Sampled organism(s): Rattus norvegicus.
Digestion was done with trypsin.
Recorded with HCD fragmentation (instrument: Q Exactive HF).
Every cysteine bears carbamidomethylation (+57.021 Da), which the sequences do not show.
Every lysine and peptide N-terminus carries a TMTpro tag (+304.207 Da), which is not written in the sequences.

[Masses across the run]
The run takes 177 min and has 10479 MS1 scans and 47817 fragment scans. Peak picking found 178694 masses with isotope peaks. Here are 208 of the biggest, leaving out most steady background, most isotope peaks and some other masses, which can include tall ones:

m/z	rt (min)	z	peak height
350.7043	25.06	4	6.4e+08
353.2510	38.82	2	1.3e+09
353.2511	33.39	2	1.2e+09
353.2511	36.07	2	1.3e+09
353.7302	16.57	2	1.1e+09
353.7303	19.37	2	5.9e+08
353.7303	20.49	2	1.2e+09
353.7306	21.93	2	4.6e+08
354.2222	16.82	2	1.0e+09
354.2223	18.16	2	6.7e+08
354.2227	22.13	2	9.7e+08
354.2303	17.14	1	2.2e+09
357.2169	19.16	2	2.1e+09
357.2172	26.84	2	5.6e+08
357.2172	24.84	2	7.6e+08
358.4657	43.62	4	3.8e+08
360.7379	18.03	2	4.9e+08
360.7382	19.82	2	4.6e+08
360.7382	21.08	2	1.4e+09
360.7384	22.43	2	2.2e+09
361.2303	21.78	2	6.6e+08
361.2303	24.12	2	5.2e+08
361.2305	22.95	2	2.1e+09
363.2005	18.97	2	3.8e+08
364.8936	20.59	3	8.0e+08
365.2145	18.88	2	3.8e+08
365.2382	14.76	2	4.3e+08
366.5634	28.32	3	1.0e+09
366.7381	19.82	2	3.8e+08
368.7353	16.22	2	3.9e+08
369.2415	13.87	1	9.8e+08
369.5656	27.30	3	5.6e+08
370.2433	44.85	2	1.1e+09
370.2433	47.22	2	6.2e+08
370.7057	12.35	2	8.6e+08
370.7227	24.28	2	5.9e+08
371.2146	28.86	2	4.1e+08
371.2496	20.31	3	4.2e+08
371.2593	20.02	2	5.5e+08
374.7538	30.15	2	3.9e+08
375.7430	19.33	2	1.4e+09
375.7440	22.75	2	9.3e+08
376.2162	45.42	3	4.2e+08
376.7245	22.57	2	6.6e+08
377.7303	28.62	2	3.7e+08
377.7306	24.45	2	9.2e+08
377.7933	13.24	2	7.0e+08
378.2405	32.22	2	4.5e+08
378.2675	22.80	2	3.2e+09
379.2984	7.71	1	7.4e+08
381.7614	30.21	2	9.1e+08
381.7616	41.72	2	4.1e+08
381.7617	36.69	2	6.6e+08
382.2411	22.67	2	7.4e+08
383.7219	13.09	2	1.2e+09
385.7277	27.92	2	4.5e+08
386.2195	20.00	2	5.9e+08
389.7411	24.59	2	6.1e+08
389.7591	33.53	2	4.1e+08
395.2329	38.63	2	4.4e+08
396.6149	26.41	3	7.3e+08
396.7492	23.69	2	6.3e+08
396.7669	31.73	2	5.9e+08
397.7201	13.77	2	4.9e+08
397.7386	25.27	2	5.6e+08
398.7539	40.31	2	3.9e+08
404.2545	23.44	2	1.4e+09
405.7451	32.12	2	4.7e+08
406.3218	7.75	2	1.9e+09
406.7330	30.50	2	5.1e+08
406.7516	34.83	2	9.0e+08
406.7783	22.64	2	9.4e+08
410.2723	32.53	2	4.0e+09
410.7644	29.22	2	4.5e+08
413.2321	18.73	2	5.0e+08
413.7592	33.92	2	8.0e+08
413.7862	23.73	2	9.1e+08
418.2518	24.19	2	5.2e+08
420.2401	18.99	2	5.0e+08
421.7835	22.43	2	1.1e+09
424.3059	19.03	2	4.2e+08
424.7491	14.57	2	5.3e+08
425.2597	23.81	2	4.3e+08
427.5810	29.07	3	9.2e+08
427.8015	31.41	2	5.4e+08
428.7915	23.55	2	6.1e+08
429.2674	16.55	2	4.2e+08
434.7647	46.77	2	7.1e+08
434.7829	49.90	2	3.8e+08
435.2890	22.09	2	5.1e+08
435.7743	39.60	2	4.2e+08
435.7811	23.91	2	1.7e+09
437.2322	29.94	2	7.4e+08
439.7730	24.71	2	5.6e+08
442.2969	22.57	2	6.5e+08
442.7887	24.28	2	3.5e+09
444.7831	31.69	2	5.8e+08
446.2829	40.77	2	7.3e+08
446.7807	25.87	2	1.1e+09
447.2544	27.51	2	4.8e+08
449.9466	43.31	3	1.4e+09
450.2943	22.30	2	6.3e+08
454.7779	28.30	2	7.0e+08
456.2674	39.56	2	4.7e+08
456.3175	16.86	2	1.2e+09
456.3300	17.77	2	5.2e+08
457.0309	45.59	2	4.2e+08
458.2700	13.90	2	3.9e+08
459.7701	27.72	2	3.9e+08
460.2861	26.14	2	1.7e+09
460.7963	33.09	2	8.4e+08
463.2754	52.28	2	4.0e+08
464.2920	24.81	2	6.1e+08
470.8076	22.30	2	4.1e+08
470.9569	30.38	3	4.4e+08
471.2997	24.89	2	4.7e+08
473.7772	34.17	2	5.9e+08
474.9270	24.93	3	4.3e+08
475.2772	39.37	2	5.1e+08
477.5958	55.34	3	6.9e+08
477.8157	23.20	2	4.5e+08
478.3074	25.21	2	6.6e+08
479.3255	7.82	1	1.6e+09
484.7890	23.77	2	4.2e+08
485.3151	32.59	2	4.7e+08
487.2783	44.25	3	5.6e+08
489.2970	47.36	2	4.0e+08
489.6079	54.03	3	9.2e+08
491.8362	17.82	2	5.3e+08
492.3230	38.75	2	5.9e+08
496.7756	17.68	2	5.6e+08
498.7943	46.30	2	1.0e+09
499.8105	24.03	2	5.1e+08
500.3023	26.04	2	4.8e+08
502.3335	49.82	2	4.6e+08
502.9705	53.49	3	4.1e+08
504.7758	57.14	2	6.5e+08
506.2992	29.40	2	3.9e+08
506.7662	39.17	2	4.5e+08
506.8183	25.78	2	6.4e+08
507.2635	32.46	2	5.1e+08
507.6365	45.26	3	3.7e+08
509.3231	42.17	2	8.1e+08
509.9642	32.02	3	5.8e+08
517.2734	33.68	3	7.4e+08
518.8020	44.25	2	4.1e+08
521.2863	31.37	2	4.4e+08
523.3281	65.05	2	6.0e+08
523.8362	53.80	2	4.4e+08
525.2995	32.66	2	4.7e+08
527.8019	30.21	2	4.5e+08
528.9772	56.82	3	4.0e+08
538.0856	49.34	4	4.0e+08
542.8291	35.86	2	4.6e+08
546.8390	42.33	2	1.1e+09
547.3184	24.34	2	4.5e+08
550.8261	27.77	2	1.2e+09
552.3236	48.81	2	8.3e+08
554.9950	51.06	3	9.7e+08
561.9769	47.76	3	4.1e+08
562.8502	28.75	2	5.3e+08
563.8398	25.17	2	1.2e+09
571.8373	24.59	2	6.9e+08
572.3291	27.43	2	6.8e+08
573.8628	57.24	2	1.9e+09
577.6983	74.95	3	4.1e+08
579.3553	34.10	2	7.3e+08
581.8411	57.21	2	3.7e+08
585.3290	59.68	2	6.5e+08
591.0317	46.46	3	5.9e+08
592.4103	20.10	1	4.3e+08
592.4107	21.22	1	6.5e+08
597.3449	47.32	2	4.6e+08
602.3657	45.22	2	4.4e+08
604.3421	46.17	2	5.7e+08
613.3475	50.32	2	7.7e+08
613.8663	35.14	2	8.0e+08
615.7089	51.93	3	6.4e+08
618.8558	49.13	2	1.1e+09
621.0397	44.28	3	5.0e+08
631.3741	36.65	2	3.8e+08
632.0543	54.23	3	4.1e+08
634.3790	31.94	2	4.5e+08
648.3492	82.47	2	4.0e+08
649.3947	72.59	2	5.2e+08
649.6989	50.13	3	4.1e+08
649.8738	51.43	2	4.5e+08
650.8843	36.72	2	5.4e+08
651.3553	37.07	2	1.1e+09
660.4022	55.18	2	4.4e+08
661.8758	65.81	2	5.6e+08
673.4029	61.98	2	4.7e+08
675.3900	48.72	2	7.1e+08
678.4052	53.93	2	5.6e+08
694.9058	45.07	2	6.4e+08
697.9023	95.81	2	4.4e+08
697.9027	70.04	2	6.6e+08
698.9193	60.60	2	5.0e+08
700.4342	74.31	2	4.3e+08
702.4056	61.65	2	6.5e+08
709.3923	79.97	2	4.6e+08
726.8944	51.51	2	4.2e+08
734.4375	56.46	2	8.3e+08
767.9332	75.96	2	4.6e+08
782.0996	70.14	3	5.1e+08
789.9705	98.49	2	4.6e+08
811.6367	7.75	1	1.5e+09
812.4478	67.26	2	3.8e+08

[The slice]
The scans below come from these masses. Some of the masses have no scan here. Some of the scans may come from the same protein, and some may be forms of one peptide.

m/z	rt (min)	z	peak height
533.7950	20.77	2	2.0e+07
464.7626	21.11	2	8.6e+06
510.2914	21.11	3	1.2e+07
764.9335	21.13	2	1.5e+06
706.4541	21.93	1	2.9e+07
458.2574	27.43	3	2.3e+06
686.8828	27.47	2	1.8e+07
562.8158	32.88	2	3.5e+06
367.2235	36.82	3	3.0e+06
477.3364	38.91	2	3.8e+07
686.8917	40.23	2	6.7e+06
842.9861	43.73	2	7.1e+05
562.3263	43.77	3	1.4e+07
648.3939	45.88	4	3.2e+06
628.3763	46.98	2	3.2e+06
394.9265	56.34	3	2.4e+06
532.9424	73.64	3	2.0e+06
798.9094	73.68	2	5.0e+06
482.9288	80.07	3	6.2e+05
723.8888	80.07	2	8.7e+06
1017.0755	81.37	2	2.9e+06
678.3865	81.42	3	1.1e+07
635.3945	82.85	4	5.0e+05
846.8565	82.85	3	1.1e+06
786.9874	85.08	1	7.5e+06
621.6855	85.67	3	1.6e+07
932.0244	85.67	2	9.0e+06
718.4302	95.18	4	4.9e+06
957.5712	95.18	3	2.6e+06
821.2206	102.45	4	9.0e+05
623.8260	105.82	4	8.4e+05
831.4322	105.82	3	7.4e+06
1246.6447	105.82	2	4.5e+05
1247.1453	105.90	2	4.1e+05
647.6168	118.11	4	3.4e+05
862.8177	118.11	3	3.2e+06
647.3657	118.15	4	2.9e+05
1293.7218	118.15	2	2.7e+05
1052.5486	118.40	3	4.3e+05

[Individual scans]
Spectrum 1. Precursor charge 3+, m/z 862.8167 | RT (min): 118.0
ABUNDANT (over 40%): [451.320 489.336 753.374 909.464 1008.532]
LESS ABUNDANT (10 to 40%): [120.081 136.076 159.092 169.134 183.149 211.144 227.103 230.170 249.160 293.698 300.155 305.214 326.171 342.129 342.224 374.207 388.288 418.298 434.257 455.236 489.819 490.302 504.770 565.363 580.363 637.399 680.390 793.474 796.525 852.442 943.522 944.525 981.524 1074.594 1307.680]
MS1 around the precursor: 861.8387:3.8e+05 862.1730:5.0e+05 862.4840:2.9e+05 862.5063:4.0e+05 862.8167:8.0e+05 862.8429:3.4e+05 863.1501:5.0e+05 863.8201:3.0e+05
Peak labels: {"y1 +K": 451.320, "y2 +N": 565.363, "y3 +D": 680.390, "y4 +L": 793.474, "b1 +E": 434.257, "b4 +GFD": 753.374, "b5 +V": 852.442, "b6 +G": 909.464, "b7 +V": 1008.532, "b10 +IAD": 1307.680, "internal PL-CO": 183.149, "internal PL": 211.144, "internal IAD": 300.155, "internal DPL": 326.171, "internal PLY": 374.207, "immonium F": 120.081, "immonium Y": 136.076, "cleaved tag": 305.214}
Proposed peptide: EGFDVGVIADPLYILDNK, 99%

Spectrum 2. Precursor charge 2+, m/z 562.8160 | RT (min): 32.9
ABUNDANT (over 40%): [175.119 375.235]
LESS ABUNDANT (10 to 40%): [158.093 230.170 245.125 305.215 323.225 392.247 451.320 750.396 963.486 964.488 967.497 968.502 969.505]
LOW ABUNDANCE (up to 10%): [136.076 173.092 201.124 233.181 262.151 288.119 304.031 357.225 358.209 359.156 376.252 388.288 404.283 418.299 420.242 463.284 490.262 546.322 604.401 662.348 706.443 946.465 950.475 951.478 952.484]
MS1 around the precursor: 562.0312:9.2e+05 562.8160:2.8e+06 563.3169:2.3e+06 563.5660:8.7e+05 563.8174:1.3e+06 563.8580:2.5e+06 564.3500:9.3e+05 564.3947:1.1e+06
Peak labels: {"y1 +R": 175.119, "y2 +S": 262.151, "y3 +L": 375.235, "y4 +D": 490.262, "y6 +TA": 662.348, "b1 +S": 392.247, "b2 +A": 463.284, "b5 +TAD": 750.396, "y1-NH3": 158.093, "y2-NH3": 245.125, "y3-H2O": 357.225, "y3-NH3": 358.209, "b3-H2O": 546.322, "internal AT": 173.092, "internal LS": 201.124, "internal TAD": 288.119, "internal ATAD": 359.156, "cleaved tag": 305.215}
Proposed peptide: SATADLSR, 99%

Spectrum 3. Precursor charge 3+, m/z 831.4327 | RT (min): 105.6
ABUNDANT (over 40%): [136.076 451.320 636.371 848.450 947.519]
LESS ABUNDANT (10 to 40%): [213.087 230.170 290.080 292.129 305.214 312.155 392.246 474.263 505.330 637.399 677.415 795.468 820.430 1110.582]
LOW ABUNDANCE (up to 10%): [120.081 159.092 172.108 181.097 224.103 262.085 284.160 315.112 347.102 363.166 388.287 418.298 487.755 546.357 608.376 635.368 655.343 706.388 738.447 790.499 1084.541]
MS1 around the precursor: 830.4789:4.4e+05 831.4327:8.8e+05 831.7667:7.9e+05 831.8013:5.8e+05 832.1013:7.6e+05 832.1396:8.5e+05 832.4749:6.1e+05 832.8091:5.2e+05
Peak labels: {"y1 +K": 451.320, "y2 +W": 637.399, "y3 +T": 738.447, "y4 +G": 795.468, "y6 +CE": 1084.541, "b1 +S": 392.246, "b2 +L": 505.330, "b3 +M": 636.371, "b5 +PD": 848.450, "b6 +V": 947.519, "b7 +Y": 1110.582, "a3": 608.376, "internal PD": 213.087, "internal CE-CO": 262.085, "internal CE": 290.080, "internal YQ": 292.129, "internal PDV": 312.155, "internal CEG": 347.102, "internal YQA": 363.166, "immonium Y": 136.076, "immonium W": 159.092, "cleaved tag": 305.214}
Proposed peptide: SLMPDVYQAVCEGTWK, 99%

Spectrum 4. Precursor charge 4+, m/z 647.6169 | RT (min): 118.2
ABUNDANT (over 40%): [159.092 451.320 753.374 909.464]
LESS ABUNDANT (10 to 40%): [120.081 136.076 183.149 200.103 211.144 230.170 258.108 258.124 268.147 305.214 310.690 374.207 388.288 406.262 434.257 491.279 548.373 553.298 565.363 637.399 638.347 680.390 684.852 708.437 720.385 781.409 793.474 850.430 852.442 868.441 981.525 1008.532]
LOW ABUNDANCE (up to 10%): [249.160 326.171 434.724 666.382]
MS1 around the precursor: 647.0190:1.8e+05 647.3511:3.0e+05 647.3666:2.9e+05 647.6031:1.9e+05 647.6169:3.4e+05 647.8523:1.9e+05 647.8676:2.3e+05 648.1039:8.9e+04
Peak labels: {"y1 +K": 451.320, "y2 +N": 565.363, "y3 +D": 680.390, "y4 +L": 793.474, "b1 +E": 434.257, "b2 +G": 491.279, "b3 +F": 638.347, "b4 +D": 753.374, "b5 +V": 852.442, "b6 +G": 909.464, "b7 +V": 1008.532, "a1": 406.262, "internal PL-CO": 183.149, "internal PL": 211.144, "internal DPL": 326.171, "internal PLY": 374.207, "immonium F": 120.081, "immonium Y": 136.076, "cleaved tag": 305.214}
Proposed peptide: EGFDVGVIADPLYILDNK via the M+1 peak, 99%

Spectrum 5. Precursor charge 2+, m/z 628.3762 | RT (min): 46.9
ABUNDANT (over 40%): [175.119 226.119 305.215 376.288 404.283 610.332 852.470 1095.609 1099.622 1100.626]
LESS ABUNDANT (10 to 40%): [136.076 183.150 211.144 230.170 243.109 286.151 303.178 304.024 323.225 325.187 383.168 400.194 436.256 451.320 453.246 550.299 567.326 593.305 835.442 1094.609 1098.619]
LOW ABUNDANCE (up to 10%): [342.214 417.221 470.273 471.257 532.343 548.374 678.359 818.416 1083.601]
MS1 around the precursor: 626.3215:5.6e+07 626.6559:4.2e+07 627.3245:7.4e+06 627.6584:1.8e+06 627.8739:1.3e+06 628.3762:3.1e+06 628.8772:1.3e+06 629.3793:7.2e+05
Peak labels: {"y1 +R": 175.119, "y2 +Q": 303.178, "y3 +N": 417.221, "y7": 852.470, "b1 +V": 404.283, "y2-NH3": 286.151, "y3-NH3": 400.194, "y5-NH3": 610.332, "y7-NH3": 835.442, "a1": 376.288, "internal PL-CO": 183.150, "internal PL": 211.144, "internal PQ": 226.119, "internal NQ": 243.109, "internal PLN": 325.187, "internal PQPL": 436.256, "internal QPLN": 453.246, "internal PQPLN": 550.299, "internal PQPLNQ": 678.359, "cleaved tag": 305.215}
Proposed peptide: VPQPLNQR, 98%

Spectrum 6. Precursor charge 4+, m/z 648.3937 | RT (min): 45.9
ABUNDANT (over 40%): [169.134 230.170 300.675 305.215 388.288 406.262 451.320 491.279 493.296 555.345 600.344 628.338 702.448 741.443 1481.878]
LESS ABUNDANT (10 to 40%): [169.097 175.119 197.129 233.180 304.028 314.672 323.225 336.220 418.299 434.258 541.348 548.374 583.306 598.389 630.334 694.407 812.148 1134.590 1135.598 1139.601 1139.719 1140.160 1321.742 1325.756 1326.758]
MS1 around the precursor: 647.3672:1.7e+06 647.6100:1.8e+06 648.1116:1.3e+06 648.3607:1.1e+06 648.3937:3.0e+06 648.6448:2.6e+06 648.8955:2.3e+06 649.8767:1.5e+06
Peak labels: {"y1 +K": 451.320, "y2 +P": 548.374, "y4 +PG": 702.448, "y8": 1139.719, "y12": 1481.878, "y12²⁺": 741.443, "b1 +T": 406.262, "b2 +S": 493.296, "b5²⁺ +PSK": 555.345, "cleaved tag": 305.215}
Proposed peptide: TSPSKPSSAPALRPGPK, 90%

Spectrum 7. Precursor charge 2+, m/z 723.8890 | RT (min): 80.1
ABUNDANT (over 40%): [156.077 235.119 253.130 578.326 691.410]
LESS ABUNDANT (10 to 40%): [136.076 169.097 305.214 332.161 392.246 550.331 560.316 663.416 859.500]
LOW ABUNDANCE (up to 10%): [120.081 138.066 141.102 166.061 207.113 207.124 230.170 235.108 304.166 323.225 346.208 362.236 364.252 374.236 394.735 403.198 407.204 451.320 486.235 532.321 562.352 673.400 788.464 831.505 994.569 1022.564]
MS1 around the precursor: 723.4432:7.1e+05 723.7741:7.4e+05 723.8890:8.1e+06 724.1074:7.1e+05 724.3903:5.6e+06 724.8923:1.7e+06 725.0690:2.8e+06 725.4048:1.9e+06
Peak labels: {"y1 +H": 156.077, "y2 +P": 253.130, "b1 +S": 392.246, "b2 +W": 578.326, "b3 +L": 691.410, "b4 +P": 788.464, "b5 +A": 859.500, "b6 +Y": 1022.564, "y1-H2O": 138.066, "y2-H2O": 235.119, "y4-H2O": 407.204, "b2-H2O": 560.316, "b3-H2O": 673.400, "a1": 364.252, "a2": 550.331, "a3": 663.416, "a5": 831.505, "a6": 994.569, "internal PA-CO": 141.102, "internal PA": 169.097, "internal AY-CO": 207.113, "internal AY": 235.108, "internal PAY": 332.161, "internal PAYA": 403.198, "immonium Y": 136.076, "cleaved tag": 305.214}
Proposed peptide: SWLPAYATPH, 99%

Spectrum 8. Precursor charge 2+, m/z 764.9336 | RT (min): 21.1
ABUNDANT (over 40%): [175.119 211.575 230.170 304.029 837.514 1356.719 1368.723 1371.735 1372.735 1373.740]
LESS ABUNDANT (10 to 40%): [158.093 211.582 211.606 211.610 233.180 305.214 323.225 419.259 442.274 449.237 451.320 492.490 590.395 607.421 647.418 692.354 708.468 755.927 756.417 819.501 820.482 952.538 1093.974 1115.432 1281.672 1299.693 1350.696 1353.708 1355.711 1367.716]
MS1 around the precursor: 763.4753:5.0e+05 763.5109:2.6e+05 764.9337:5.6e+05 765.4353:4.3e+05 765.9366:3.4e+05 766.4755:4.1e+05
Peak labels: {"y1 +R": 175.119, "y2 +K": 607.421, "y3 +T": 708.468, "y4 +E": 837.514, "y4²⁺": 419.259, "y5 +D": 952.538, "b4": 692.354, "y1-NH3": 158.093, "y2-NH3": 590.395, "y4-H2O": 819.501, "y4-NH3": 820.482, "parent-H2O²⁺": 755.927, "parent-NH3²⁺": 756.417, "cleaved tag": 305.214}
Proposed peptide: GSQDETKR, 99%

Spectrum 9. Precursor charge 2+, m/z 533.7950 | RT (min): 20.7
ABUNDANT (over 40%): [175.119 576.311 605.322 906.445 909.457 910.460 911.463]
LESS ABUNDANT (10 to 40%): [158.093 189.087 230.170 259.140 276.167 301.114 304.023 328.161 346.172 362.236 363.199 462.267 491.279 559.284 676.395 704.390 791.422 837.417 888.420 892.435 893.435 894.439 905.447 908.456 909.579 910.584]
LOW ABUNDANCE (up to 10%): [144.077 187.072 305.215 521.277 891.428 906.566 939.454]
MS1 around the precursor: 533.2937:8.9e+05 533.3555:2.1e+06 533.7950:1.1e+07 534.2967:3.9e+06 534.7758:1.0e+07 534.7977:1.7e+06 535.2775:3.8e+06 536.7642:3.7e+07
Peak labels: {"y1 +R": 175.119, "y2 +T": 276.167, "y3 +S": 363.199, "y4 +V": 462.267, "y5 +N": 576.311, "b1 +G": 362.236, "b2 +E": 491.279, "b3 +N": 605.322, "b4 +V": 704.390, "b5 +S": 791.422, "y1-NH3": 158.093, "y2-NH3": 259.140, "y3-NH3": 346.172, "y5-NH3": 559.284, "a4": 676.395, "internal ST": 189.087, "cleaved tag": 305.215}
Proposed peptide: GENVSTR, 99%

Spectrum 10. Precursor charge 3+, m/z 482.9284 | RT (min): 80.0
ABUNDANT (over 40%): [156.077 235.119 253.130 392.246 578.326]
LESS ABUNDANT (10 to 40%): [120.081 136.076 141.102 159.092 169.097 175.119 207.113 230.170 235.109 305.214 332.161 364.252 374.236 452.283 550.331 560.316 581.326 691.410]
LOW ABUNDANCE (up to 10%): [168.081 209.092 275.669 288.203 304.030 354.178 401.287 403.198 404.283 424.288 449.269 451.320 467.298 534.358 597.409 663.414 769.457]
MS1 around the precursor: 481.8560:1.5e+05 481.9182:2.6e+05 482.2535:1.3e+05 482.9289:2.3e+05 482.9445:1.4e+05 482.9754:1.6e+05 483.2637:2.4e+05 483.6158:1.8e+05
Same neutral mass as scan 7, in a different charge state and at about the same time. Shared peaks include scan 7's b1, b2, b3, y1 and y2.
Peak labels: {"y1 +H": 156.077, "y2 +P": 253.130, "y3 +T": 354.178, "b1 +S": 392.246, "b2 +W": 578.326, "b3 +L": 691.410, "y2-H2O": 235.119, "b2-H2O": 560.316, "a1": 364.252, "a2": 550.331, "a3": 663.414, "internal PA-CO": 141.102, "internal PA": 169.097, "internal AY-CO": 207.113, "internal AY": 235.109, "internal PAY": 332.161, "internal PAYA": 403.198, "immonium Y": 136.076, "immonium W": 159.092, "cleaved tag": 305.214}
Proposed peptide: SWLPAYATPH, 99%

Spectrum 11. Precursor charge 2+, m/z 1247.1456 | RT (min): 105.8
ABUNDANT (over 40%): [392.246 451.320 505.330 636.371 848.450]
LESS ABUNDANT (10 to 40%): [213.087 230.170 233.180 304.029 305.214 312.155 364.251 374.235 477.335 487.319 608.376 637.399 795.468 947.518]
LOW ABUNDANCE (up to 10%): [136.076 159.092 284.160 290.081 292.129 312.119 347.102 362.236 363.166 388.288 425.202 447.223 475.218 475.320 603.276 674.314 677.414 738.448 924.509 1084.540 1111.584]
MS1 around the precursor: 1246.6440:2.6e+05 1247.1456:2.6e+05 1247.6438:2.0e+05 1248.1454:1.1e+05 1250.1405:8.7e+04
Peak labels: {"y1 +K": 451.320, "y2 +W": 637.399, "y3 +T": 738.448, "y4 +G": 795.468, "y5 +E": 924.509, "y6 +C": 1084.540, "b1 +S": 392.246, "b2 +L": 505.330, "b3 +M": 636.371, "b5 +PD": 848.450, "b6 +V": 947.518, "b2-H2O": 487.319, "a1": 364.251, "a2": 477.335, "a3": 608.376, "internal PD": 213.087, "internal CE": 290.081, "internal YQ": 292.129, "internal PDV": 312.155, "internal CEG": 347.102, "internal YQA": 363.166, "internal PDVY": 475.218, "internal PDVYQ": 603.276, "internal PDVYQA": 674.314, "immonium Y": 136.076, "immonium W": 159.092, "cleaved tag": 305.214}
Proposed peptide: SLMPDVYQAVCEGTWK via the M+1 peak, 99%

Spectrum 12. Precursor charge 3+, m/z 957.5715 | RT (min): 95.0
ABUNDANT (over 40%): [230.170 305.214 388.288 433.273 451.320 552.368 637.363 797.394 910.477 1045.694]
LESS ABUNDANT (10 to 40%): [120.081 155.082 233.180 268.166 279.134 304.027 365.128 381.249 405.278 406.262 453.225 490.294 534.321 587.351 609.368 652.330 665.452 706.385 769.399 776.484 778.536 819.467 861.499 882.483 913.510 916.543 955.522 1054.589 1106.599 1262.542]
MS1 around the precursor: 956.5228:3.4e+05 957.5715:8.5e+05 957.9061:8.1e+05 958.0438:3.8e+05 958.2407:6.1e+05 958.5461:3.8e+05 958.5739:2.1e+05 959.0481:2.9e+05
Peak labels: {"y1 +K": 451.320, "y2 +T": 552.368, "y3 +L": 665.452, "y4 +L": 778.536, "y7 +PGL": 1045.694, "b1 +Q": 433.273, "b2 +G": 490.294, "b3 +F": 637.363, "b4 +C": 797.394, "b5 +I": 910.477, "b7 +PV": 1106.599, "b11²⁺": 913.510, "a1": 405.278, "a3": 609.368, "a4": 769.399, "a5": 882.483, "internal PG": 155.082, "internal PGL": 268.166, "internal GFC": 365.128, "internal PGLL": 381.249, "internal PVETGK": 916.543, "immonium F": 120.081, "cleaved tag": 305.214}
Proposed peptide: QGFCIPVETGKPGLLLTK, 99%

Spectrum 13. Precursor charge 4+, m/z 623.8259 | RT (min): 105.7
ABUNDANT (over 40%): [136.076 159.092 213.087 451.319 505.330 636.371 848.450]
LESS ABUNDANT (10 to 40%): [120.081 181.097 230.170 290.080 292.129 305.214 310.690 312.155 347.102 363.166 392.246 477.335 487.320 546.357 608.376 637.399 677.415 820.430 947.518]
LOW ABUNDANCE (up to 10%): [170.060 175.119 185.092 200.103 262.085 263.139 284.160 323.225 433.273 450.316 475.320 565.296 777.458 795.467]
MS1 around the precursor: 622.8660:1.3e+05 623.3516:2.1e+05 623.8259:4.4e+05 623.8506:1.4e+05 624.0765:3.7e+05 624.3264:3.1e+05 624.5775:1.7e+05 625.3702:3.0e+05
Same neutral mass as scan 3, in a different charge state and at about the same time. Recurring here: scan 3's b1, b2, b3, b5, b6, y1, y2 and y4.
Peak labels: {"y1 +K": 451.319, "y2 +W": 637.399, "y4 +GT": 795.467, "b1 +S": 392.246, "b2 +L": 505.330, "b3 +M": 636.371, "b5 +PD": 848.450, "b6 +V": 947.518, "y2-NH3²⁺": 310.690, "y4-H2O": 777.458, "b2-H2O": 487.320, "a2": 477.335, "a3": 608.376, "internal PD-CO": 185.092, "internal QA": 200.103, "internal PD": 213.087, "internal CE-CO": 262.085, "internal VY": 263.139, "internal CE": 290.080, "internal YQ": 292.129, "internal PDV": 312.155, "internal CEG": 347.102, "internal YQA": 363.166, "immonium Y": 136.076, "immonium W": 159.092, "cleaved tag": 305.214}
Proposed peptide: SLMPDVYQAVCEGTWK, 99%

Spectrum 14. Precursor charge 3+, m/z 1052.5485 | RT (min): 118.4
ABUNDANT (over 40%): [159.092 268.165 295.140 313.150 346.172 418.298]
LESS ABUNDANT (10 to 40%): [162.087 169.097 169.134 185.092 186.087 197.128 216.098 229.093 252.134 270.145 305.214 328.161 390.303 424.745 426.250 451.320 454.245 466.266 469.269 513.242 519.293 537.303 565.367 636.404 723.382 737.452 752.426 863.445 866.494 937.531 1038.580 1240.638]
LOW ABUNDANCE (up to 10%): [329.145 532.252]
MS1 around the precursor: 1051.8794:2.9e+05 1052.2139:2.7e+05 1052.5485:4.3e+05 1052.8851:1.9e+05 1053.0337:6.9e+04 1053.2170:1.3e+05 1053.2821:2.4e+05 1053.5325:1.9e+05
Peak labels: none
Proposed peptide: no confident match

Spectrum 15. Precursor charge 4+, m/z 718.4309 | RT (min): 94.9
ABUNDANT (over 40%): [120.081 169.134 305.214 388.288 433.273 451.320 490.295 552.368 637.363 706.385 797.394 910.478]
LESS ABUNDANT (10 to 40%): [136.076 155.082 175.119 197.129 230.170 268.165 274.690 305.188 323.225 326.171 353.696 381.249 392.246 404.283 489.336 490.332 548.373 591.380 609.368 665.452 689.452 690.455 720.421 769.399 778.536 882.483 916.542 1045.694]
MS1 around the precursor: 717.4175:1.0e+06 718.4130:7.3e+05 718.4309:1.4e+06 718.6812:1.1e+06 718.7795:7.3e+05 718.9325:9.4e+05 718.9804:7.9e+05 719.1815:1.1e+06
Same neutral mass as scan 12, in a different charge state and at about the same time. The peaks in common include scan 12's b3, b4, b5, y1, y2, y3, y4 and y7.
Peak labels: {"y1 +K": 451.320, "y2 +T": 552.368, "y3 +L": 665.452, "y4 +L": 778.536, "y7 +PGL": 1045.694, "b1 +Q": 433.273, "b2 +G": 490.295, "b3 +F": 637.363, "b4 +C": 797.394, "b5 +I": 910.478, "a3": 609.368, "a4": 769.399, "a5": 882.483, "internal PG": 155.082, "internal PV-CO": 169.134, "internal PV": 197.129, "internal PGL": 268.165, "internal PVE": 326.171, "internal PGLL": 381.249, "internal GK": 490.332, "internal TGK": 591.380, "internal ETGK": 720.421, "internal PVETGK": 916.542, "immonium F": 120.081, "cleaved tag": 305.214}
Proposed peptide: QGFCIPVETGKPGLLLTK, 99%

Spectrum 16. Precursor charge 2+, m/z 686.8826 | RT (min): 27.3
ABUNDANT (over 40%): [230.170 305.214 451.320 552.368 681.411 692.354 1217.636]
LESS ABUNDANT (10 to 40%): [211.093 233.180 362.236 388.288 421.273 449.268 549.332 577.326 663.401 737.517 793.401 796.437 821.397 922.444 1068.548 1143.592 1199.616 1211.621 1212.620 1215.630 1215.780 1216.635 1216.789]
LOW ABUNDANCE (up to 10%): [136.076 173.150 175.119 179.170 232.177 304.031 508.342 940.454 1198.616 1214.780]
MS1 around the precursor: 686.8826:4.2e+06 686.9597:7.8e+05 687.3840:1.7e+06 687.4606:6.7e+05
Against scan 8, this peptide measures about 156.10 Da lighter. Shared peaks include scan 8's b4. Moved by the same mass: that scan's y2 to 451.320 (y1 here), y3 to 552.368 (y2 here), y4 to 681.411 (y3 here), y5 to 796.437 (y4 here).
Peak labels: {"y1 +K": 451.320, "y2 +T": 552.368, "y3 +E": 681.411, "y4 +D": 796.437, "b1 +G": 362.236, "b2 +S": 449.268, "b3 +Q": 577.326, "b4 +D": 692.354, "b5 +E": 821.397, "b6 +T": 922.444, "y3-H2O": 663.401, "a2": 421.273, "a3": 549.332, "a5": 793.401, "cleaved tag": 305.214}
Proposed peptide: GSQDETK, 99%

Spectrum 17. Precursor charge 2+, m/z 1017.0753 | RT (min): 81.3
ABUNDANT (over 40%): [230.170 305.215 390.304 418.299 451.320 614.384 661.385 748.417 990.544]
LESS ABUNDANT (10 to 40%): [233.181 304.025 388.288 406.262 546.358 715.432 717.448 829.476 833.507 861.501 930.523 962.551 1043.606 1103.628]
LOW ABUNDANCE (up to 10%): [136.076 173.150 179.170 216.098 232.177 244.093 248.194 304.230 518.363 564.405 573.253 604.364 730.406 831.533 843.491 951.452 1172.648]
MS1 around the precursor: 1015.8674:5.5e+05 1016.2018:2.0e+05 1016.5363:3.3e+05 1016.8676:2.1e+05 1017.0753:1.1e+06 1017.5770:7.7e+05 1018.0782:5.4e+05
Peak labels: {"y1 +K": 451.320, "y2 +Y": 614.384, "y3 +T": 715.432, "y4 +N": 829.476, "y5 +T": 930.523, "y6 +I": 1043.606, "y7 +E": 1172.648, "b1 +I": 418.299, "b2 +Q": 546.358, "b3 +D": 661.385, "b4 +S": 748.417, "b5 +L": 861.501, "b6 +E": 990.544, "b7 +I": 1103.628, "b4-H2O": 730.406, "b5-H2O": 843.491, "a1": 390.304, "a2": 518.363, "a5": 833.507, "a6": 962.551, "internal TN": 216.098, "internal QD": 244.093, "immonium Y": 136.076, "cleaved tag": 305.215}
Proposed peptide: IQDSLEITNTYK, 99%

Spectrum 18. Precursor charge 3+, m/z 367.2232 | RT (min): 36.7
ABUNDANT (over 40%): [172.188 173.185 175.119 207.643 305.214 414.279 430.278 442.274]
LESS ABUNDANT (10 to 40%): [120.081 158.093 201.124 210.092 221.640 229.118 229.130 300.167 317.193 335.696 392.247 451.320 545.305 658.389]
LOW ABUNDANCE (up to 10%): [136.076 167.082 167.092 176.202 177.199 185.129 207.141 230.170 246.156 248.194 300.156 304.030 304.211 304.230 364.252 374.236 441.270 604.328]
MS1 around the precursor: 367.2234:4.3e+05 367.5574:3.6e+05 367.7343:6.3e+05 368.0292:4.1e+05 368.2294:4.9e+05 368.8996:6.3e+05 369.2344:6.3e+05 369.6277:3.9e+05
Peak labels: {"y1 +R": 175.119, "y2 +A": 246.156, "y3 +A": 317.193, "y4 +L": 430.278, "y5 +D": 545.305, "y6 +L": 658.389, "b1 +H": 442.274, "b1²⁺": 221.640, "b3²⁺ +LD": 335.696, "y1-NH3": 158.093, "y2-NH3": 229.130, "y3-NH3": 300.167, "a1": 414.279, "internal LA": 185.129, "internal LD-CO": 201.124, "internal LD": 229.118, "internal DLA": 300.156, "cleaved tag": 305.214}
Proposed peptide: HLDLAAR, 99%

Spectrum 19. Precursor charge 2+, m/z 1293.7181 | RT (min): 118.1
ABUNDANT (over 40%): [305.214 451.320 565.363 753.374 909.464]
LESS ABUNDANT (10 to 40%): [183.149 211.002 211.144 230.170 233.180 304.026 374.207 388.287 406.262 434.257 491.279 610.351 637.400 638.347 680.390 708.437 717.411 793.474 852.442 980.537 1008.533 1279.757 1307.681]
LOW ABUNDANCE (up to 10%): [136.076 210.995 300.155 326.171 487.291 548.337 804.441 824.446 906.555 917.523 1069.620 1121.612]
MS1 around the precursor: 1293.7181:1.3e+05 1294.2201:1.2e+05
Same neutral mass as scan 1, at another charge and at about the same time. The peaks in common include that scan's b5, b6, b7, b10, y1, y2, y3 and y4.
Peak labels: {"y1 +K": 451.320, "y2 +N": 565.363, "y3 +D": 680.390, "y4 +L": 793.474, "y5 +I": 906.555, "y6 +Y": 1069.620, "y8 +PL": 1279.757, "b1 +E": 434.257, "b2 +G": 491.279, "b3 +F": 638.347, "b4 +D": 753.374, "b5 +V": 852.442, "b6 +G": 909.464, "b7 +V": 1008.533, "b8 +I": 1121.612, "b10 +AD": 1307.681, "y2-NH3": 548.337, "a1": 406.262, "a3": 610.351, "a5": 824.446, "a7": 980.537, "internal PL-CO": 183.149, "internal PL": 211.144, "internal IAD": 300.155, "internal DPL": 326.171, "internal PLY": 374.207, "internal PLYI": 487.291, "immonium Y": 136.076, "cleaved tag": 305.214}
Proposed peptide: EGFDVGVIADPLYILDNK, 99%

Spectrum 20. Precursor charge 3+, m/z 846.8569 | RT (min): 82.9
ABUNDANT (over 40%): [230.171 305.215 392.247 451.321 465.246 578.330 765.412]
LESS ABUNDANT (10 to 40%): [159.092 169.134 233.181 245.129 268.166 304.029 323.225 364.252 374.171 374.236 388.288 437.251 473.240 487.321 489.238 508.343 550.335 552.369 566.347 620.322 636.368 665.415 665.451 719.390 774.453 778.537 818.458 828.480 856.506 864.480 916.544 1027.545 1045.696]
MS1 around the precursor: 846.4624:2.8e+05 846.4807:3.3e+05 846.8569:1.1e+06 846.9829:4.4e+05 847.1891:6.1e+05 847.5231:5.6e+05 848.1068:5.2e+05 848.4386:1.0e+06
Against scan 12, the neutral mass is about 332.14 Da lighter. Recurring here: scan 12's y1, y2, y3, y4 and y7. Shifted by that mass: that scan's b4 to 465.246 (b1 here), b5 to 578.330 (b2 here), b7 to 774.453 (b4 here).
Peak labels: {"y1 +K": 451.321, "y2 +T": 552.369, "y3 +L": 665.451, "y4 +L": 778.537, "y7 +PGL": 1045.696, "b1 +C": 465.246, "b2 +I": 578.330, "b4 +PV": 774.453, "a1": 437.251, "a2": 550.335, "internal PGL": 268.166, "internal PVETGK": 916.544, "cleaved tag": 305.215}
Proposed peptide: CIPVETGKPGLLLTK, 99%

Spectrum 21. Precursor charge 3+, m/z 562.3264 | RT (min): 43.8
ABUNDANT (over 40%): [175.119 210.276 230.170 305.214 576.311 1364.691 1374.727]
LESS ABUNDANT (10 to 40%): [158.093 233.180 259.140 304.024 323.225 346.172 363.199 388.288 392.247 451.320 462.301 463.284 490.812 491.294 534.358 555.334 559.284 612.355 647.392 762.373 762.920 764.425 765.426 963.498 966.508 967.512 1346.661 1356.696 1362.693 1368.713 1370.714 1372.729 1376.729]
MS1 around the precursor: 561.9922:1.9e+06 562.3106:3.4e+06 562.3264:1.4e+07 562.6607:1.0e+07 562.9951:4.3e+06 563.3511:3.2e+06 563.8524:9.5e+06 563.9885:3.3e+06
Against scan 9, the neutral mass is about 618.38 Da heavier. Recurring here: scan 9's y1, y3 and y5.
Peak labels: {"y1 +R": 175.119, "y3 +ST": 363.199, "y5 +NV": 576.311, "y7 +GE": 762.373, "b1 +W": 491.294, "b2²⁺ +K": 462.301, "b3²⁺ +G": 490.812, "b4²⁺ +E": 555.334, "b5²⁺ +N": 612.355, "y1-NH3": 158.093, "y2-NH3": 259.140, "y3-NH3": 346.172, "y5-NH3": 559.284, "cleaved tag": 305.214}
Proposed peptide: WKGENVSTR, 99%

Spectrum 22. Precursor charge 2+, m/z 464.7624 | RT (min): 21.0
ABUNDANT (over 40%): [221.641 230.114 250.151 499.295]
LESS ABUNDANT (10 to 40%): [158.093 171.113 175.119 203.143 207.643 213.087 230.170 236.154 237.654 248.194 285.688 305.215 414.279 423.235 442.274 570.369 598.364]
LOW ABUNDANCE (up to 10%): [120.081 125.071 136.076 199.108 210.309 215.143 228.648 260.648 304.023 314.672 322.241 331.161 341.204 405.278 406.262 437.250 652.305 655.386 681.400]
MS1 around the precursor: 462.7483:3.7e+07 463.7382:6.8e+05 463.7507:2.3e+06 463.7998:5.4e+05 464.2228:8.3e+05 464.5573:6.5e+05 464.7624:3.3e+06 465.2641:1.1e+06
Peak labels: none
Proposed peptide: no reliable match

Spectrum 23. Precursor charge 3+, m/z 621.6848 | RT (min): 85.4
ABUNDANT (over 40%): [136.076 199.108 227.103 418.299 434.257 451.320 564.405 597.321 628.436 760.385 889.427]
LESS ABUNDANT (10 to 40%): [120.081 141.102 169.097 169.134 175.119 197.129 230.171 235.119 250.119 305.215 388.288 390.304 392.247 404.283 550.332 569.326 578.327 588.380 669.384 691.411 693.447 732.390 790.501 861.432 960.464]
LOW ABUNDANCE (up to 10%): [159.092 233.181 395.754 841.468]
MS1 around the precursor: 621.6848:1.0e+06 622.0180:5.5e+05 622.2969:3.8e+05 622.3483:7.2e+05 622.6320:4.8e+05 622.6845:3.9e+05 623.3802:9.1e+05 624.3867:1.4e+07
Peak labels: {"y1 +K": 451.320, "y2 +L": 564.405, "y3 +E": 693.447, "y4 +P": 790.501, "y4²⁺": 395.754, "b1 +E": 434.257, "b2 +Y": 597.321, "b3 +Y": 760.385, "b4 +E": 889.427, "b5 +A": 960.464, "a2": 569.326, "a3": 732.390, "a4": 861.432, "internal PE-CO": 199.108, "internal PE": 227.103, "immonium Y": 136.076, "cleaved tag": 305.215}
Proposed peptide: EYYEALPELK, 90%

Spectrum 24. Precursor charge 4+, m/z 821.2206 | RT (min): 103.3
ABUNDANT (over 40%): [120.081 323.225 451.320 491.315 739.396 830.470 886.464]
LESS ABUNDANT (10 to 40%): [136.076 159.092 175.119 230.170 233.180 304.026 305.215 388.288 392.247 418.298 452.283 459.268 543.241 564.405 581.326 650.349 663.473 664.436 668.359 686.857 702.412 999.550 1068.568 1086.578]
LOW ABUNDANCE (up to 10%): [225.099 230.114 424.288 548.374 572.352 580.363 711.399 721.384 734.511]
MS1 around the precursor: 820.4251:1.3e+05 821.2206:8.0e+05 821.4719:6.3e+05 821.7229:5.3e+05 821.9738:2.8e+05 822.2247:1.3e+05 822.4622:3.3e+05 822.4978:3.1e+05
Peak labels: none
Proposed peptide: no reliable match

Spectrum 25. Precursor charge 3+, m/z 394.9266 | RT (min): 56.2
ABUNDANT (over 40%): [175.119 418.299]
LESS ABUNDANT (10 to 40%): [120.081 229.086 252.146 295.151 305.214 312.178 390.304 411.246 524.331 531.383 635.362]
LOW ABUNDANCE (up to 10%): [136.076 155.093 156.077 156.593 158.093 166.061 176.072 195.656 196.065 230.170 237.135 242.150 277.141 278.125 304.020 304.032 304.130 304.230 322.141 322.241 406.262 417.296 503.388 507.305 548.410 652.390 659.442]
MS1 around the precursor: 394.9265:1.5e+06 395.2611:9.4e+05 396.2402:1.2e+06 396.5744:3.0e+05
Peak labels: {"y1 +R": 175.119, "y2 +H": 312.178, "y2²⁺": 156.593, "y3 +V": 411.246, "y4 +L": 524.331, "y5 +Q": 652.390, "b1 +I": 418.299, "b2 +I": 531.383, "b3 +Q": 659.442, "y1-NH3": 158.093, "y2-NH3": 295.151, "y4-NH3": 507.305, "y5-NH3": 635.362, "a1": 390.304, "a2": 503.388, "internal VH": 237.135, "internal IQ": 242.150, "cleaved tag": 305.214}
Proposed peptide: IIQLVHR, 99%

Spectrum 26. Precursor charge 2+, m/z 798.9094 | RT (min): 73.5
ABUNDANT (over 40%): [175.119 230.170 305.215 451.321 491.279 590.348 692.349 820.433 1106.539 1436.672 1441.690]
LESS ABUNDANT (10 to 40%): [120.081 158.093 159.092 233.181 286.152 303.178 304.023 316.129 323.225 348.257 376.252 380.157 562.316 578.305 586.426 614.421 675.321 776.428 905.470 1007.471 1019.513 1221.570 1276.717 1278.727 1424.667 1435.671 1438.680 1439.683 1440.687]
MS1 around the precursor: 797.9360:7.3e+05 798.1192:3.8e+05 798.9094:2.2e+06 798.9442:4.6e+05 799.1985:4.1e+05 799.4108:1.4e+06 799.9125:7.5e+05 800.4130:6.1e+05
Peak labels: {"y1 +R": 175.119, "y2 +Q": 303.178, "y4 +FQ": 578.305, "y5 +N": 692.349, "y7 +WE": 1007.471, "y8 +V": 1106.539, "y9 +D": 1221.570, "b1 +A": 376.252, "b2 +D": 491.279, "b3 +V": 590.348, "b4 +W": 776.428, "b5 +E": 905.470, "b6 +N": 1019.513, "y1-NH3": 158.093, "y2-NH3": 286.152, "y5-NH3": 675.321, "a1": 348.257, "internal WE": 316.129, "immonium F": 120.081, "immonium W": 159.092, "cleaved tag": 305.215}
Proposed peptide: ADVWENFQQR, 99%

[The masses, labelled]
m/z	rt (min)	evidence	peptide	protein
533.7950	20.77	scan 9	GENVSTR	Slc27a5
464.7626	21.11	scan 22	no label	-
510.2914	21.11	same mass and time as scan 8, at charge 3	GSQDETKR	Slc27a5
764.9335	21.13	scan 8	GSQDETKR	Slc27a5
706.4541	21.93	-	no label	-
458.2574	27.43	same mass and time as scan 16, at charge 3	GSQDETK	Slc27a5
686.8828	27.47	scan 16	GSQDETK	Slc27a5
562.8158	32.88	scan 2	SATADLSR	Map4
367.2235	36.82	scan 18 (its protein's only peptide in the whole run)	HLDLAAR	Oxa1l (rests on one peptide)
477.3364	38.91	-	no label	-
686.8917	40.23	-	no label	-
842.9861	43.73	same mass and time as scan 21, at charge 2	WKGENVSTR	Slc27a5
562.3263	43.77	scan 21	WKGENVSTR	Slc27a5
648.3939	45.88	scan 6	TSPSKPSSAPALRPGPK	Map4
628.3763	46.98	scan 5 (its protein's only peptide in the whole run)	VPQPLNQR	Ca14 (rests on one peptide)
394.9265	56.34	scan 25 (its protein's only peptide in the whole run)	IIQLVHR	Mvd (rests on one peptide)
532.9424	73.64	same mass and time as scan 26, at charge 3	ADVWENFQQR	Slc27a5
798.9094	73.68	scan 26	ADVWENFQQR	Slc27a5
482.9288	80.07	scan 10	SWLPAYATPH	Slc27a5
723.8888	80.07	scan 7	SWLPAYATPH	Slc27a5
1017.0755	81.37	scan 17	IQDSLEITNTYK	Slc27a5
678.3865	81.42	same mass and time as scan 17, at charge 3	IQDSLEITNTYK	Slc27a5
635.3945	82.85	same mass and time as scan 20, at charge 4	CIPVETGKPGLLLTK	Slc27a5
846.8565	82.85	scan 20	CIPVETGKPGLLLTK	Slc27a5
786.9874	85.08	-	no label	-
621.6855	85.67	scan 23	EYYEALPELK	Pygl
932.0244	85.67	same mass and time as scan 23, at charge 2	EYYEALPELK	Pygl
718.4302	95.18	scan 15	QGFCIPVETGKPGLLLTK	Slc27a5
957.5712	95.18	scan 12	QGFCIPVETGKPGLLLTK	Slc27a5
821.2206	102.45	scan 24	no label	-
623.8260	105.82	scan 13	SLMPDVYQAVCEGTWK	Slc27a5
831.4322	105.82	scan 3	SLMPDVYQAVCEGTWK	Slc27a5
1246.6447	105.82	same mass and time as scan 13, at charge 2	SLMPDVYQAVCEGTWK	Slc27a5
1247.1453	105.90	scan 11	SLMPDVYQAVCEGTWK via the M+1 peak	Slc27a5
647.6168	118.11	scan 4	EGFDVGVIADPLYILDNK via the M+1 peak	Slc27a5
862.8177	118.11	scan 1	EGFDVGVIADPLYILDNK	Slc27a5
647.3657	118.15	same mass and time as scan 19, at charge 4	EGFDVGVIADPLYILDNK	Slc27a5
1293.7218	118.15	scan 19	EGFDVGVIADPLYILDNK	Slc27a5
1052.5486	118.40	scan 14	no label	-

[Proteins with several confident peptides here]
- Scans 1, 3, 4, 7, 8, 9, 10, 11, 12, 13, 15, 16, 17, 19, 20, 21 and 26: 11 peptides of Long-chain fatty acid transport protein 5 (Slc27a5, Q9ES38). These scans cover residues 413-422, 481-498, 510-517, 557-565, 618-627, 631-642, 651-668 and 674-689 of its 690 residues.
- Scans 2 and 6: 2 peptides of Microtubule-associated protein (Map4, A0A8L2QPR2). These scans cover residues 760-776 and 827-834 of its 1109 residues.